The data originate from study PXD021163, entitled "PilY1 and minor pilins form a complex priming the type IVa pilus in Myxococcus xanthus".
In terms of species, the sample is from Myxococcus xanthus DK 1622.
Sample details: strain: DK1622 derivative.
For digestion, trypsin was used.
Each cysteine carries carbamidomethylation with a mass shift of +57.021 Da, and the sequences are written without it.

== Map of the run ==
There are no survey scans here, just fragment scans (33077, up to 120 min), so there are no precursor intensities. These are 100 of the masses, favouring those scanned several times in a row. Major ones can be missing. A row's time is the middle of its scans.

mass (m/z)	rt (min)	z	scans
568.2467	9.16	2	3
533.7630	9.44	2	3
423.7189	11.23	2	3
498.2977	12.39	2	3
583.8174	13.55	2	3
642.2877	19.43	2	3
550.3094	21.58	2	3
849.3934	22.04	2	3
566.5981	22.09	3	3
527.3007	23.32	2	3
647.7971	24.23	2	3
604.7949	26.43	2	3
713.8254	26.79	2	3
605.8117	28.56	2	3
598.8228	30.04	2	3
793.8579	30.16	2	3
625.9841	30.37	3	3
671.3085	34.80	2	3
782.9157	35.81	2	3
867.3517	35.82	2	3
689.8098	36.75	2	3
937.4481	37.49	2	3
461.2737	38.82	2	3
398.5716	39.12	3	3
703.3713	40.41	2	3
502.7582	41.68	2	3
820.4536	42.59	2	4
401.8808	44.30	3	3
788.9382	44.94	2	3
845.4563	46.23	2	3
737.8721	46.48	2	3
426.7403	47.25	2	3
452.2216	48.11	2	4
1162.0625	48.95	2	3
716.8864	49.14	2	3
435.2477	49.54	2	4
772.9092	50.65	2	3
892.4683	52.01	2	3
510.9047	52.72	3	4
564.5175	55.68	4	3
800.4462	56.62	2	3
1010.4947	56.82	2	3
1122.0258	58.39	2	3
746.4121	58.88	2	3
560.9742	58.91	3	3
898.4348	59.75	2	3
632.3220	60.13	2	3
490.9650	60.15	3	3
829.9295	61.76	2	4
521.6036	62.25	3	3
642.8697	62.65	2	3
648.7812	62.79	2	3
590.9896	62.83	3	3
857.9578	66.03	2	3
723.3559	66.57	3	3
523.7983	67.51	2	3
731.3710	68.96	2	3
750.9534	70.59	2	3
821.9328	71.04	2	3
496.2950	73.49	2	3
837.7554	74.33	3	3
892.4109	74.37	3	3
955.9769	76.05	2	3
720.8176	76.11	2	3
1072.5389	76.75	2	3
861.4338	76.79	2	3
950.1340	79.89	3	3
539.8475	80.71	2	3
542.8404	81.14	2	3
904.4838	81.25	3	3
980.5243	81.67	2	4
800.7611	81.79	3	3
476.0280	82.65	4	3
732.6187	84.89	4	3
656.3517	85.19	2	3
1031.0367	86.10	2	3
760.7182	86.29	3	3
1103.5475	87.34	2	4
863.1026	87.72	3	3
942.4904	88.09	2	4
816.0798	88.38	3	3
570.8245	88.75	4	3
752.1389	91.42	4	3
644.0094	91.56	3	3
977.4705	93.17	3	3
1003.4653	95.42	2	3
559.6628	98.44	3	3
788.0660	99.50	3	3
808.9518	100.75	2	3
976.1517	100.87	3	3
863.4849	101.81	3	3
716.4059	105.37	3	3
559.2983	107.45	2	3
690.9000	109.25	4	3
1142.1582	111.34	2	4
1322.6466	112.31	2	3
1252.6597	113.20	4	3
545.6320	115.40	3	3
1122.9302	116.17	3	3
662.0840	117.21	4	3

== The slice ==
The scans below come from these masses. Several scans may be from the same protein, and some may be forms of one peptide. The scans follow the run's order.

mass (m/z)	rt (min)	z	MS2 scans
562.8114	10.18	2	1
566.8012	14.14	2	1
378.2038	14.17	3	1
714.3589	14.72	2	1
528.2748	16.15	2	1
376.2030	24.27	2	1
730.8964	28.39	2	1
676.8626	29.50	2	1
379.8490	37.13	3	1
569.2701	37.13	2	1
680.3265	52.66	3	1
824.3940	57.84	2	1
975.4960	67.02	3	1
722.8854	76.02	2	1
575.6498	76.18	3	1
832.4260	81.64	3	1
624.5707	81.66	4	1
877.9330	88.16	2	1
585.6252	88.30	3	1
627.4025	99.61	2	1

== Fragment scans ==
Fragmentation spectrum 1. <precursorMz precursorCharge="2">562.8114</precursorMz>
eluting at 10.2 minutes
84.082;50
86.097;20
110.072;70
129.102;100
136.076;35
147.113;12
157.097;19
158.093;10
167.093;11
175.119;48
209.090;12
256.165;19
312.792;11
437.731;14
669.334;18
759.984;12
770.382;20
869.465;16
Annotated peaks:
m/z 175.12: y(1)
m/z 669.33: y(6)
m/z 770.38: y(7)
m/z 869.47: y(8)
m/z 157.10: b(2)
m/z 256.17: b(3)
m/z 158.09: y(1)-17
m/z 129.10: a(2)
m/z 110.07: Imm-H
Potential peptides:
1. GVVVTHANATR: very strong, 99%

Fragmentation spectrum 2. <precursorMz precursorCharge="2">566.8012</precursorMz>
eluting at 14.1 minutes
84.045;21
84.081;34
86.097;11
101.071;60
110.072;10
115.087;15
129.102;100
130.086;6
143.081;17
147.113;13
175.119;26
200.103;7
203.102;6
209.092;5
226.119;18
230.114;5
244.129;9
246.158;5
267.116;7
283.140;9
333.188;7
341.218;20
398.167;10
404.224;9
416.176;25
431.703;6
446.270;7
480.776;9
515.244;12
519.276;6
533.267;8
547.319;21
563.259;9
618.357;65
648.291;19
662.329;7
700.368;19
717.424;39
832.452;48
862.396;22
Annotated peaks:
m/z 175.12: y(1)
m/z 246.16: y(2)
m/z 333.19: y(3)
m/z 446.27: y(4)
m/z 547.32: y(5)
m/z 618.36: y(6)
m/z 717.42: y(7)
m/z 832.45: y(8)
m/z 480.78: y(9)^2
m/z 416.18: b(4)
m/z 515.24: b(5)
m/z 283.14: b(3)-18
m/z 398.17: b(4)-18
m/z 84.08: Imm-K-17
m/z 86.10: Imm-L/I
Potential peptides:
1. GDKDVATISAR: very strong, 99%

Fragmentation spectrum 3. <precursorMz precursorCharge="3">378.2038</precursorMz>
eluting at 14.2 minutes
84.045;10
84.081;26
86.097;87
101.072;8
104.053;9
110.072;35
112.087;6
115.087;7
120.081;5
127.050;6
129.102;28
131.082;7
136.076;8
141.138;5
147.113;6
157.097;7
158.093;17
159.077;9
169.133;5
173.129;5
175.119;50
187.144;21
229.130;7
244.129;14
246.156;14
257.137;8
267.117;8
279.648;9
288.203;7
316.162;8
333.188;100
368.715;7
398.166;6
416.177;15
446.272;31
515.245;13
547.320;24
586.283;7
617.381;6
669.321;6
Same neutral mass as scan 2, at another charge and at about the same time. Recurring here: scan 2's b(4), b(5), y(1), y(2), y(3), y(4) and y(5).
Annotated peaks:
m/z 175.12: y(1)
m/z 246.16: y(2)
m/z 333.19: y(3)
m/z 446.27: y(4)
m/z 547.32: y(5)
m/z 416.18: b(4)
m/z 515.25: b(5)
m/z 586.28: b(6)
m/z 158.09: y(1)-17
m/z 229.13: y(2)-17
m/z 316.16: y(3)-17
m/z 398.17: b(4)-18
m/z 669.32: b(7)-18
m/z 131.08: internal-SA-28
m/z 159.08: internal-SA
m/z 244.13: internal-DK
m/z 84.08: Imm-K-17
m/z 86.10: Imm-L/I
m/z 112.09: Imm-R-17
Potential peptides:
1. GDKDVATISAR: very strong, 99%

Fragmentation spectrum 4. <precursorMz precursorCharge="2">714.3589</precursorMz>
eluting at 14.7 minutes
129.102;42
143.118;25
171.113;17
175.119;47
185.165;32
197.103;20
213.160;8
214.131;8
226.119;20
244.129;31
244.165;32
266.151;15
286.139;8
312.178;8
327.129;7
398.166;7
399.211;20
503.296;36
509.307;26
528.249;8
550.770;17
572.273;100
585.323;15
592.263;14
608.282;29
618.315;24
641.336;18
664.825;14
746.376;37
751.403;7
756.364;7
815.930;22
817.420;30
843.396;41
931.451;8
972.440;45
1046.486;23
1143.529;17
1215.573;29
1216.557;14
Annotated peaks:
m/z 175.12: y(1)
m/z 312.18: y(2)
m/z 399.21: y(3)
m/z 528.25: y(4)
m/z 641.34: y(5)
m/z 756.36: y(6)
m/z 843.40: y(7)
m/z 972.44: y(8)
m/z 550.77: y(9)^2
m/z 608.28: y(10)^2
m/z 664.83: y(11)^2
m/z 213.16: b(2)
m/z 585.32: b(5)
m/z 185.17: a(2)
Potential peptides:
1. VLDKESDLESHR: very strong, 99%

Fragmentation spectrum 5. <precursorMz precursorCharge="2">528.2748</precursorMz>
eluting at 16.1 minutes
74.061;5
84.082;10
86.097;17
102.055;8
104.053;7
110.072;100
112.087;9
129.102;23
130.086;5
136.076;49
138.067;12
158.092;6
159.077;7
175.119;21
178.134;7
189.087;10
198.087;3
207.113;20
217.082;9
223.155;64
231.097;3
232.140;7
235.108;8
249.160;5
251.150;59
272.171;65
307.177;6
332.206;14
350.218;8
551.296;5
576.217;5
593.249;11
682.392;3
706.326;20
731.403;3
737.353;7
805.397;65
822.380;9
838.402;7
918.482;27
Annotated peaks:
m/z 175.12: y(1)
m/z 232.14: y(2)
m/z 593.25: y(5)
m/z 706.33: y(6)
m/z 805.40: y(7)
m/z 918.48: y(8)
m/z 251.15: b(2)
m/z 350.22: b(3)
m/z 158.09: y(1)-17
m/z 231.10: y(4)-18^2
m/z 576.22: y(5)-17
m/z 332.21: b(3)-18
m/z 223.16: a(2)
m/z 86.10: Imm-L/I
m/z 110.07: Imm-H
m/z 112.09: Imm-R-17
Potential peptides:
1. HLVINCSGR: very strong, 99%

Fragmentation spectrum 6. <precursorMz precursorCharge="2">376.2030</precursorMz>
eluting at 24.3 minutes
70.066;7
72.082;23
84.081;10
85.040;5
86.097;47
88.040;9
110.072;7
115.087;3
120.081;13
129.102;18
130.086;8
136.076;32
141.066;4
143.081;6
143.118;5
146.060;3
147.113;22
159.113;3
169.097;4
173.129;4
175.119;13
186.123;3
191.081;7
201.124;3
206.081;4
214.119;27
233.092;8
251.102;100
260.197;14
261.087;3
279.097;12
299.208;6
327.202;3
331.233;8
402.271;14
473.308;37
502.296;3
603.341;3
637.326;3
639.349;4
Annotated peaks:
m/z 147.11: y(1)
m/z 260.20: y(2)
m/z 331.23: y(3)
m/z 402.27: y(4)
m/z 473.31: y(5)
m/z 279.10: b(2)
m/z 129.10: y(1)-18
m/z 130.09: y(1)-17
m/z 261.09: b(2)-18
m/z 88.04: a(1)
m/z 251.10: a(2)
m/z 115.09: internal-AA-28
m/z 143.08: internal-AA
m/z 214.12: internal-AAA
m/z 327.20: internal-AAAL
m/z 84.08: Imm-K-17
m/z 86.10: Imm-L/I
m/z 136.08: Imm-Y
Potential peptides:
1. DYAAALK: very strong, 99%

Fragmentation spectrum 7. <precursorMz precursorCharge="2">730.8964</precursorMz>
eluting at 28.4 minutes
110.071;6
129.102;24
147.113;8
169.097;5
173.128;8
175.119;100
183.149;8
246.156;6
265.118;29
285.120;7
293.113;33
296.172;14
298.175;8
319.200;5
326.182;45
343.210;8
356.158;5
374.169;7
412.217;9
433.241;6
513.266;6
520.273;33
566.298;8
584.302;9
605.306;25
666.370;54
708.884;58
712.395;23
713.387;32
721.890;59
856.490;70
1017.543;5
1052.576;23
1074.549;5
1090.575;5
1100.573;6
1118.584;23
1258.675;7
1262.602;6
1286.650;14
Annotated peaks:
m/z 175.12: y(1)
m/z 246.16: y(2)
m/z 343.21: y(3)
m/z 856.49: y(8)
m/z 666.37: y(12)^2
m/z 293.11: b(2)
m/z 605.31: b(5)
m/z 1017.54: b(9)
m/z 1118.58: b(10)
m/z 326.18: y(3)-17
m/z 1052.58: y(10)-17
m/z 374.17: b(3)-18
m/z 1100.57: b(10)-18
m/z 265.12: a(2)
m/z 721.89: prec-18^2
m/z 169.10: internal-PA
Potential peptides:
1. EYVGRPTTLTPAR: very strong, 99%

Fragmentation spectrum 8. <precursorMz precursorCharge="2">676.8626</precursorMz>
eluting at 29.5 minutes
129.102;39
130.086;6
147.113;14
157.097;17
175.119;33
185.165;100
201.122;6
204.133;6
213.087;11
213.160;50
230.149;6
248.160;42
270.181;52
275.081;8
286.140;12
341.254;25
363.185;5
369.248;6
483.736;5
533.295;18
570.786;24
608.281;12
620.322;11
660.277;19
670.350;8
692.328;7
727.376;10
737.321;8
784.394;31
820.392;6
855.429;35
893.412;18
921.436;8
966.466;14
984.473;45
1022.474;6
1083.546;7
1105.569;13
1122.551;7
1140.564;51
Annotated peaks:
m/z 147.11: y(1)
m/z 248.16: y(2)
m/z 363.19: y(3)
m/z 533.30: y(5)
m/z 670.35: y(6)
m/z 727.38: y(7)
m/z 784.39: y(8)
m/z 855.43: y(9)
m/z 984.47: y(10)
m/z 1083.55: y(11)
m/z 1140.56: y(12)
m/z 570.79: y(12)^2
m/z 620.32: y(13)^2
m/z 213.16: b(2)
m/z 270.18: b(3)
m/z 369.25: b(4)
m/z 1105.57: b(12)
m/z 129.10: y(1)-18
m/z 130.09: y(1)-17
m/z 230.15: y(2)-18
m/z 966.47: y(10)-18
m/z 483.74: y(10)-18^2
m/z 1122.55: y(12)-18
m/z 185.17: a(2)
m/z 341.25: a(4)
m/z 157.10: internal-VG
m/z 286.14: internal-GVE
Potential peptides:
1. LVGVEAGGHGLDTK: very strong, 99%

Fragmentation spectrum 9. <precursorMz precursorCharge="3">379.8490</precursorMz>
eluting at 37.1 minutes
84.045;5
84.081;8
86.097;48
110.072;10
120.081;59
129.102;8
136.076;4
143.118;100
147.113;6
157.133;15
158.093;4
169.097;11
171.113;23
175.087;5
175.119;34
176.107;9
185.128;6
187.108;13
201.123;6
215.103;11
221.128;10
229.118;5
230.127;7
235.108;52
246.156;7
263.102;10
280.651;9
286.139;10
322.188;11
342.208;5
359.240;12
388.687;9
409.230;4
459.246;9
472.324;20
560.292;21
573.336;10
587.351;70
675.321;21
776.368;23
Annotated peaks:
m/z 175.12: y(1)
m/z 322.19: y(2)
m/z 459.25: y(3)
m/z 230.13: y(3)^2
m/z 560.29: y(4)
m/z 280.65: y(4)^2
m/z 675.32: y(5)
m/z 776.37: y(6)
m/z 388.69: y(6)^2
m/z 215.10: b(2)
m/z 158.09: y(1)-17
m/z 187.11: a(2)
m/z 110.07: Imm-H
m/z 120.08: Imm-F
Potential peptides:
1. VDFTDTHFR: very strong, 99%

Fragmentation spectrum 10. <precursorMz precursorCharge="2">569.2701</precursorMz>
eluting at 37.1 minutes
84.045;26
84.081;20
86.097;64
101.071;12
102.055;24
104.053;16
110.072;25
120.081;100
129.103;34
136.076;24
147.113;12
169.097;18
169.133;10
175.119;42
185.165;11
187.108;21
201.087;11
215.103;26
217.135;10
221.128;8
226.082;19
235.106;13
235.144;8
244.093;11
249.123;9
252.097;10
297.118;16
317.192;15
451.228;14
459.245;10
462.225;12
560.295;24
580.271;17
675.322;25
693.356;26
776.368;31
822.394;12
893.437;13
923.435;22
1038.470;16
The same neutral mass as scan 9, in a different charge state and at about the same time. Recurring here: scan 9's b(2), y(1), y(3), y(4), y(5) and y(6).
Annotated peaks:
m/z 175.12: y(1)
m/z 459.25: y(3)
m/z 560.30: y(4)
m/z 675.32: y(5)
m/z 776.37: y(6)
m/z 923.44: y(7)
m/z 462.23: y(7)^2
m/z 1038.47: y(8)
m/z 215.10: b(2)
m/z 187.11: a(2)
m/z 221.13: internal-FT-28
m/z 249.12: internal-FT
m/z 110.07: Imm-H
m/z 120.08: Imm-F
Potential peptides:
1. VDFTDTHFR: very strong, 99%

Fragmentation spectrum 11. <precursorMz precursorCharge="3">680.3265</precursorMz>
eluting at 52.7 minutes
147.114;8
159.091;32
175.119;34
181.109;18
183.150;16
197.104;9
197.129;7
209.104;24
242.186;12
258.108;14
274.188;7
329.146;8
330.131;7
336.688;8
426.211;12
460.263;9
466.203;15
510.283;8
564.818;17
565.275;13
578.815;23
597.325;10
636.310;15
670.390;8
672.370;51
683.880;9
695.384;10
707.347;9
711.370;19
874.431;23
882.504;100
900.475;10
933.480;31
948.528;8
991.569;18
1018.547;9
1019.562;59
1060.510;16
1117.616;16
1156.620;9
Annotated peaks:
m/z 175.12: y(1)
m/z 274.19: y(2)
m/z 460.26: y(3)
m/z 597.33: y(4)
m/z 711.37: y(5)
m/z 874.43: y(6)
m/z 1060.51: y(7)
m/z 209.10: b(2)
m/z 466.20: b(5)
m/z 565.28: b(6)
m/z 636.31: b(7)
m/z 707.35: b(8)
m/z 181.11: a(2)
m/z 258.11: internal-ADA
m/z 329.15: internal-ADAA
m/z 159.09: Imm-W
Potential peptides:
1. HADAAVAANGTWYNHWVR: very strong, 99%
Probably co-isolated: GRPDVIGPVGAHPLPASLER [z=3] - b(4) 426.21, y(6) 672.37, b(7) 695.38, y(8) 882.50, b(10) 948.53, b(11) 1019.56, b(12) 1156.62

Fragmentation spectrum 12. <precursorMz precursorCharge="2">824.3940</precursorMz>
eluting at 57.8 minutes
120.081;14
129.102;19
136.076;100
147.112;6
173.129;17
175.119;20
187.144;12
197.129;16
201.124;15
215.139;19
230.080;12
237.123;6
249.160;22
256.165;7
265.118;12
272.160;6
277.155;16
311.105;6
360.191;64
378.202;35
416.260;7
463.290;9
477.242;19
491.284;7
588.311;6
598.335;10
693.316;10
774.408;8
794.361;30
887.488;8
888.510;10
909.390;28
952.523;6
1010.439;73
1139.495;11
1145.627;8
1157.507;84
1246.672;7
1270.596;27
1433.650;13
Annotated peaks:
m/z 175.12: y(1)
m/z 477.24: y(4)
m/z 693.32: y(6)
m/z 794.36: y(7)
m/z 909.39: y(8)
m/z 1010.44: y(9)
m/z 1157.51: y(10)
m/z 1270.60: y(11)
m/z 1433.65: y(12)
m/z 215.14: b(2)
m/z 378.20: b(3)
m/z 491.28: b(4)
m/z 1139.50: y(10)-18
m/z 197.13: b(2)-18
m/z 360.19: b(3)-18
m/z 187.14: a(2)
m/z 463.29: a(4)
m/z 237.12: internal-TY-28
m/z 249.16: internal-YL-28
m/z 265.12: internal-TY
m/z 277.16: internal-YL
m/z 120.08: Imm-F
m/z 136.08: Imm-Y
Potential peptides:
1. LTYLFTDTTDNSTR: very strong, 99%

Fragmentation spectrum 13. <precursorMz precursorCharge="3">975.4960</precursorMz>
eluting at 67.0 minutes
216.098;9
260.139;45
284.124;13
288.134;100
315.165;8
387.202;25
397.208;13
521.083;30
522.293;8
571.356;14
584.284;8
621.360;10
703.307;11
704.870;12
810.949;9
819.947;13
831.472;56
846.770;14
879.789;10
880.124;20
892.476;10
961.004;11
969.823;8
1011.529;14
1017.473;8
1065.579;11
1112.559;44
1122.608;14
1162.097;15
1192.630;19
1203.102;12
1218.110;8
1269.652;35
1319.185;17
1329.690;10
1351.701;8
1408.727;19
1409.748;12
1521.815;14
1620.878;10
Annotated peaks:
m/z 571.36: y(5)
m/z 831.47: y(7)
m/z 1065.58: y(9)
m/z 1122.61: y(10)
m/z 1351.70: y(13)
m/z 1408.73: y(14)
m/z 704.87: y(14)^2
m/z 1521.82: y(15)
m/z 1620.88: y(16)
m/z 810.95: y(16)^2
m/z 892.48: y(17)^2
m/z 961.00: y(18)^2
m/z 1011.53: y(19)^2
m/z 1112.56: y(21)^2
m/z 1162.10: y(22)^2
m/z 1269.65: y(24)^2
m/z 1319.19: y(25)^2
m/z 879.79: y(25)^3
m/z 288.13: b(2)
m/z 387.20: b(3)
m/z 584.28: b(5)-18
m/z 260.14: a(2)
m/z 969.82: prec-17^3
m/z 216.10: internal-SQ
m/z 315.17: internal-VSQ
m/z 880.12: y(25)^3 iso1
Potential peptides:
1. TWVSQVSDTHYVIGSAAGPHPYPTVVR: very strong, 99%

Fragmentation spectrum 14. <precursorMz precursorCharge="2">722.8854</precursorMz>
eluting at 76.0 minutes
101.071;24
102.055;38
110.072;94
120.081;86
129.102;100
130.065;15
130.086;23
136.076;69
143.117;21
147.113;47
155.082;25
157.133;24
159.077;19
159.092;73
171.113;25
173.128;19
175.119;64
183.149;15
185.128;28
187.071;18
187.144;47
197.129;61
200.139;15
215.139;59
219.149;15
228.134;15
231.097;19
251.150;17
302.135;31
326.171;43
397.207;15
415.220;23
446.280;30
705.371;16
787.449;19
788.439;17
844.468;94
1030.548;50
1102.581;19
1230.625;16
Annotated peaks:
m/z 147.11: y(1)
m/z 446.28: y(3)
m/z 787.45: y(7)
m/z 844.47: y(8)
m/z 1030.55: y(9)
m/z 1230.63: y(11)
m/z 215.14: b(2)
m/z 415.22: b(4)
m/z 129.10: y(1)-18
m/z 130.09: y(1)-17
m/z 197.13: b(2)-18
m/z 326.17: b(3)-18
m/z 397.21: b(4)-18
m/z 187.14: a(2)
m/z 231.10: internal-TE
m/z 302.14: internal-TEA
m/z 102.06: Imm-E
m/z 159.09: Imm-W
Potential peptides:
1. LTEAWGGANVWLK: very strong, 99%

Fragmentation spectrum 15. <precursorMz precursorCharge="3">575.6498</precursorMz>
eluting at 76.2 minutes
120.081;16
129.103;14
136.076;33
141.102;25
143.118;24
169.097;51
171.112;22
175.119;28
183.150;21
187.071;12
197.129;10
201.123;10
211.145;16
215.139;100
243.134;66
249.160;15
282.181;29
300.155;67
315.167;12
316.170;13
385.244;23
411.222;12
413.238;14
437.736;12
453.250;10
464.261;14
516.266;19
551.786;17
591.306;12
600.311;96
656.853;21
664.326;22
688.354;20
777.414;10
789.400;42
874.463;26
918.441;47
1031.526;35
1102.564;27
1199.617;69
Annotated peaks:
m/z 175.12: y(1)
m/z 464.26: y(4)
m/z 688.35: y(6)
m/z 789.40: y(7)
m/z 918.44: y(8)
m/z 1031.53: y(9)
m/z 516.27: y(9)^2
m/z 1102.56: y(10)
m/z 551.79: y(10)^2
m/z 1199.62: y(11)
m/z 600.31: y(11)^2
m/z 656.85: y(12)^2
m/z 243.13: b(2)
m/z 300.16: b(3)
m/z 413.24: b(4)
m/z 591.31: y(11)-18^2
m/z 215.14: a(2)
m/z 385.24: a(4)
m/z 141.10: internal-PA-28
m/z 143.12: internal-GI-28
m/z 169.10: internal-PA
m/z 171.11: internal-GI
m/z 183.15: internal-LP-28
m/z 187.07: internal-EG
m/z 211.15: internal-LP
m/z 282.18: internal-LPA
m/z 411.22: internal-PALE
m/z 120.08: Imm-F
Potential peptides:
1. LEGILPALETSHAFAR: very strong, 99%

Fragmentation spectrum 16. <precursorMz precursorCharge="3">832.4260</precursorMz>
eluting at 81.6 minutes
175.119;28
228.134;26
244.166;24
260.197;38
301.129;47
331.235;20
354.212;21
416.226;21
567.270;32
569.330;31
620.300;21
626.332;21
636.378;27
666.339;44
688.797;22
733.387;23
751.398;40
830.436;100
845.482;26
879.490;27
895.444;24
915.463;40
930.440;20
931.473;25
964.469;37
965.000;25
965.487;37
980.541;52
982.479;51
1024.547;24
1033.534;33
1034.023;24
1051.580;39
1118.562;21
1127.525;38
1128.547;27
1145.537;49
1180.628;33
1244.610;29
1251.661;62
Annotated peaks:
m/z 260.20: y(2)
m/z 331.24: y(3)
m/z 636.38: y(6)
m/z 751.40: y(7)
m/z 879.49: y(8)
m/z 980.54: y(9)
m/z 1051.58: y(10)
m/z 1180.63: y(11)
m/z 1251.66: y(12)
m/z 626.33: y(12)^2
m/z 915.46: y(18)^2
m/z 965.00: y(19)^2
m/z 1033.53: y(20)^2
m/z 567.27: b(6)
m/z 666.34: b(7)
m/z 895.44: b(10)
m/z 982.48: b(11)
m/z 1145.54: b(12)
m/z 1244.61: b(13)
m/z 930.44: b(19)^2
m/z 733.39: y(7)-18
m/z 1118.56: y(22)-18^2
m/z 964.47: b(11)-18
m/z 1127.53: b(12)-18
Potential peptides:
1. GIAGMHVSAASYVAEATKDYAAALK: very strong, 99%

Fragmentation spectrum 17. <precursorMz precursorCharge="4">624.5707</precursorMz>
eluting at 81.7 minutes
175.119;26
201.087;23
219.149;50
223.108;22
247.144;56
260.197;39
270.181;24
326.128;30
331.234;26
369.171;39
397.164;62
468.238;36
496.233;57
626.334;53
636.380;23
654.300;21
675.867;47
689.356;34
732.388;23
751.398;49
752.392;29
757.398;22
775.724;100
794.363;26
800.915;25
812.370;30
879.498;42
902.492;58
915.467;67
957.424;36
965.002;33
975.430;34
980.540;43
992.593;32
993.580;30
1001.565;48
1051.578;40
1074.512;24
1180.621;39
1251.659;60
The same neutral mass as scan 16, at another charge and at about the same time. Shared peaks include scan 16's y(8), y(9), y(10), y(11), y(12), y(12)^2, y(18)^2 and y(19)^2.
Annotated peaks:
m/z 260.20: y(2)
m/z 331.23: y(3)
m/z 751.40: y(7)
m/z 879.50: y(8)
m/z 980.54: y(9)
m/z 1051.58: y(10)
m/z 1180.62: y(11)
m/z 1251.66: y(12)
m/z 626.33: y(12)^2
m/z 675.87: y(13)^2
m/z 757.40: y(14)^2
m/z 800.92: y(15)^2
m/z 915.47: y(18)^2
m/z 965.00: y(19)^2
m/z 689.36: y(20)^3
m/z 775.72: y(23)^3
m/z 1074.51: b(22)-17^2
m/z 201.09: internal-AE
m/z 326.13: internal-GMH
m/z 397.16: internal-AGMH
Potential peptides:
1. GIAGMHVSAASYVAEATKDYAAALK: very strong, 99%

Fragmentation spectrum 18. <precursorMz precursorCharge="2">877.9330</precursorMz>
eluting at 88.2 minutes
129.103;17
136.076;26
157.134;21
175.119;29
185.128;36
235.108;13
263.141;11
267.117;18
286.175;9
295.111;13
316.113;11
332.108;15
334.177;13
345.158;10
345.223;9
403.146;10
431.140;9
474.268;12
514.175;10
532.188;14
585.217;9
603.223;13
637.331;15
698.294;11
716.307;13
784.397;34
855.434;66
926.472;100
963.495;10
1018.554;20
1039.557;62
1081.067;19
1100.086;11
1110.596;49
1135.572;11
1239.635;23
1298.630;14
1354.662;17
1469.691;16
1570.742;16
Annotated peaks:
m/z 175.12: y(1)
m/z 345.22: y(3)
m/z 474.27: y(4)
m/z 637.33: y(5)
m/z 784.40: y(6)
m/z 855.43: y(7)
m/z 926.47: y(8)
m/z 1039.56: y(9)
m/z 1110.60: y(10)
m/z 1239.64: y(11)
m/z 1354.66: y(12)
m/z 1469.69: y(13)
m/z 1570.74: y(14)
m/z 185.13: b(2)
m/z 286.18: b(3)
m/z 716.31: b(7)
m/z 698.29: b(7)-18
m/z 157.13: a(2)
m/z 316.11: internal-DEA
m/z 332.11: internal-TDD
m/z 403.15: internal-ATDD
m/z 431.14: internal-DDEA
m/z 136.08: Imm-Y
Potential peptides:
1. IATDDEALAAFYEVAR: very strong, 99%
Probably co-isolated: ALCLYTAFIQDGVER [z=2] - b(3) 345.16, y(8) 963.50, y(10) 1135.57, y(11) 1298.63

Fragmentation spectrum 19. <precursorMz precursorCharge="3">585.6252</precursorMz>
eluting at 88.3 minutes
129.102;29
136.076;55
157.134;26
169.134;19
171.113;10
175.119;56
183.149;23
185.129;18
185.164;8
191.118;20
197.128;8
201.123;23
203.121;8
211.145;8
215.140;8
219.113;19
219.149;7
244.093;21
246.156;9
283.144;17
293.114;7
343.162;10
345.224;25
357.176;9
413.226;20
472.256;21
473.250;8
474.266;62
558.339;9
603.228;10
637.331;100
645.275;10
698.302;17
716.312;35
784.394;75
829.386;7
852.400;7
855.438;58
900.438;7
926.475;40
The same neutral mass as scan 18, at another charge and at about the same time. Shared peaks include that scan's b(7), y(1), y(3), y(4), y(5), y(6), y(7) and y(8).
Annotated peaks:
m/z 175.12: y(1)
m/z 246.16: y(2)
m/z 345.22: y(3)
m/z 474.27: y(4)
m/z 637.33: y(5)
m/z 784.39: y(6)
m/z 855.44: y(7)
m/z 926.48: y(8)
m/z 185.13: b(2)
m/z 645.28: b(6)
m/z 716.31: b(7)
m/z 829.39: b(8)
m/z 900.44: b(9)
m/z 698.30: b(7)-18
m/z 157.13: a(2)
m/z 171.11: internal-VA
m/z 191.12: internal-AF-28
m/z 219.11: internal-AF
m/z 293.11: internal-YE
m/z 136.08: Imm-Y
Potential peptides:
1. IATDDEALAAFYEVAR: very strong, 99%

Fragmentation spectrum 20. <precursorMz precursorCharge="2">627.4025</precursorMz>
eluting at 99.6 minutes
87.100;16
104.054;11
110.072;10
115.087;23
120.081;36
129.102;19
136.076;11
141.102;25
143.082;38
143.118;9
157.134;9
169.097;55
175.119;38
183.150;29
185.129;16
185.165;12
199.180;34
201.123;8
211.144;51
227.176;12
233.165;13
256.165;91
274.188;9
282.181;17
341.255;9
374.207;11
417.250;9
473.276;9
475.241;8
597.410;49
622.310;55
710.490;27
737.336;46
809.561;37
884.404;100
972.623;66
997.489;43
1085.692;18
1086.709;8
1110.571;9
Annotated peaks:
m/z 175.12: y(1)
m/z 597.41: y(5)
m/z 710.49: y(6)
m/z 809.56: y(7)
m/z 972.62: y(8)
m/z 169.10: b(2)
m/z 282.18: b(3)
m/z 141.10: a(2)
m/z 374.21: internal-PIY
m/z 473.28: internal-PIYV
m/z 136.08: Imm-Y
Potential peptides:
1. APIYVIPLVLR: very strong, 99%

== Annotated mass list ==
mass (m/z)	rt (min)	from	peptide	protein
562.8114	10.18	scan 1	GVVVTHANATR	mchB
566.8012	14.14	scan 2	GDKDVATISAR	trpB
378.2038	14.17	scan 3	GDKDVATISAR	trpB
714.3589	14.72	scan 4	VLDKESDLESHR	DUF4440 domain-containing protein (Q1CZY6)
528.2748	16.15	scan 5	HLVINCSGR	trpB
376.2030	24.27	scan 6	DYAAALK	DUF2911 domain-containing protein (Q1CZ46)
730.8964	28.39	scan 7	EYVGRPTTLTPAR	trpB
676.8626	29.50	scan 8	LVGVEAGGHGLDTK	trpB
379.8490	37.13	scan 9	VDFTDTHFR	DUF4440 domain-containing protein (Q1CZY6)
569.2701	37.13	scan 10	VDFTDTHFR	DUF4440 domain-containing protein (Q1CZY6)
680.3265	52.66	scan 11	HADAAVAANGTWYNHWVR	DUF2911 domain-containing protein (Q1CZ46)
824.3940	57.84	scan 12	LTYLFTDTTDNSTR	DUF2911 domain-containing protein (Q1CZ46)
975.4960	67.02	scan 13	TWVSQVSDTHYVIGSAAGPHPYPTVVR	trpB
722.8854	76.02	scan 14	LTEAWGGANVWLK	trpB
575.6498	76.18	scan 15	LEGILPALETSHAFAR	trpB
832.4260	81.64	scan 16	GIAGMHVSAASYVAEATKDYAAALK	DUF2911 domain-containing protein (Q1CZ46)
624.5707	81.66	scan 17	GIAGMHVSAASYVAEATKDYAAALK	DUF2911 domain-containing protein (Q1CZ46)
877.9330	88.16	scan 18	IATDDEALAAFYEVAR	trpB
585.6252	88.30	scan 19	IATDDEALAAFYEVAR	trpB
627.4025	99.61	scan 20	APIYVIPLVLR	mchB

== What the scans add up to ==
- Scans 1 and 20: 2 peptides of Non-ribosomal peptide synthetase (mchB, Q1D517). These scans cover residues 662-672 and 1560-1570 of its 3048 residues.
- Scans 2, 3, 5, 7, 8, 13, 14, 15, 18 and 19: 8 peptides of Tryptophan synthase beta chain (trpB, Q1CZH3). These scans cover residues 52-64, 66-78, 178-204, 254-267, 328-359 and 372-391 of its 401 residues.
- Scans 4, 9 and 10: 2 peptides of DUF4440 domain-containing protein (MXAN_5900, Q1CZY6). These scans cover residues 60-71 and 80-88 of its 139 residues.
- Scans 6, 11, 12, 16 and 17: 4 peptides of DUF2911 domain-containing protein (MXAN_6196, Q1CZ46). These scans cover residues 151-164 and 196-238 of its 285 residues.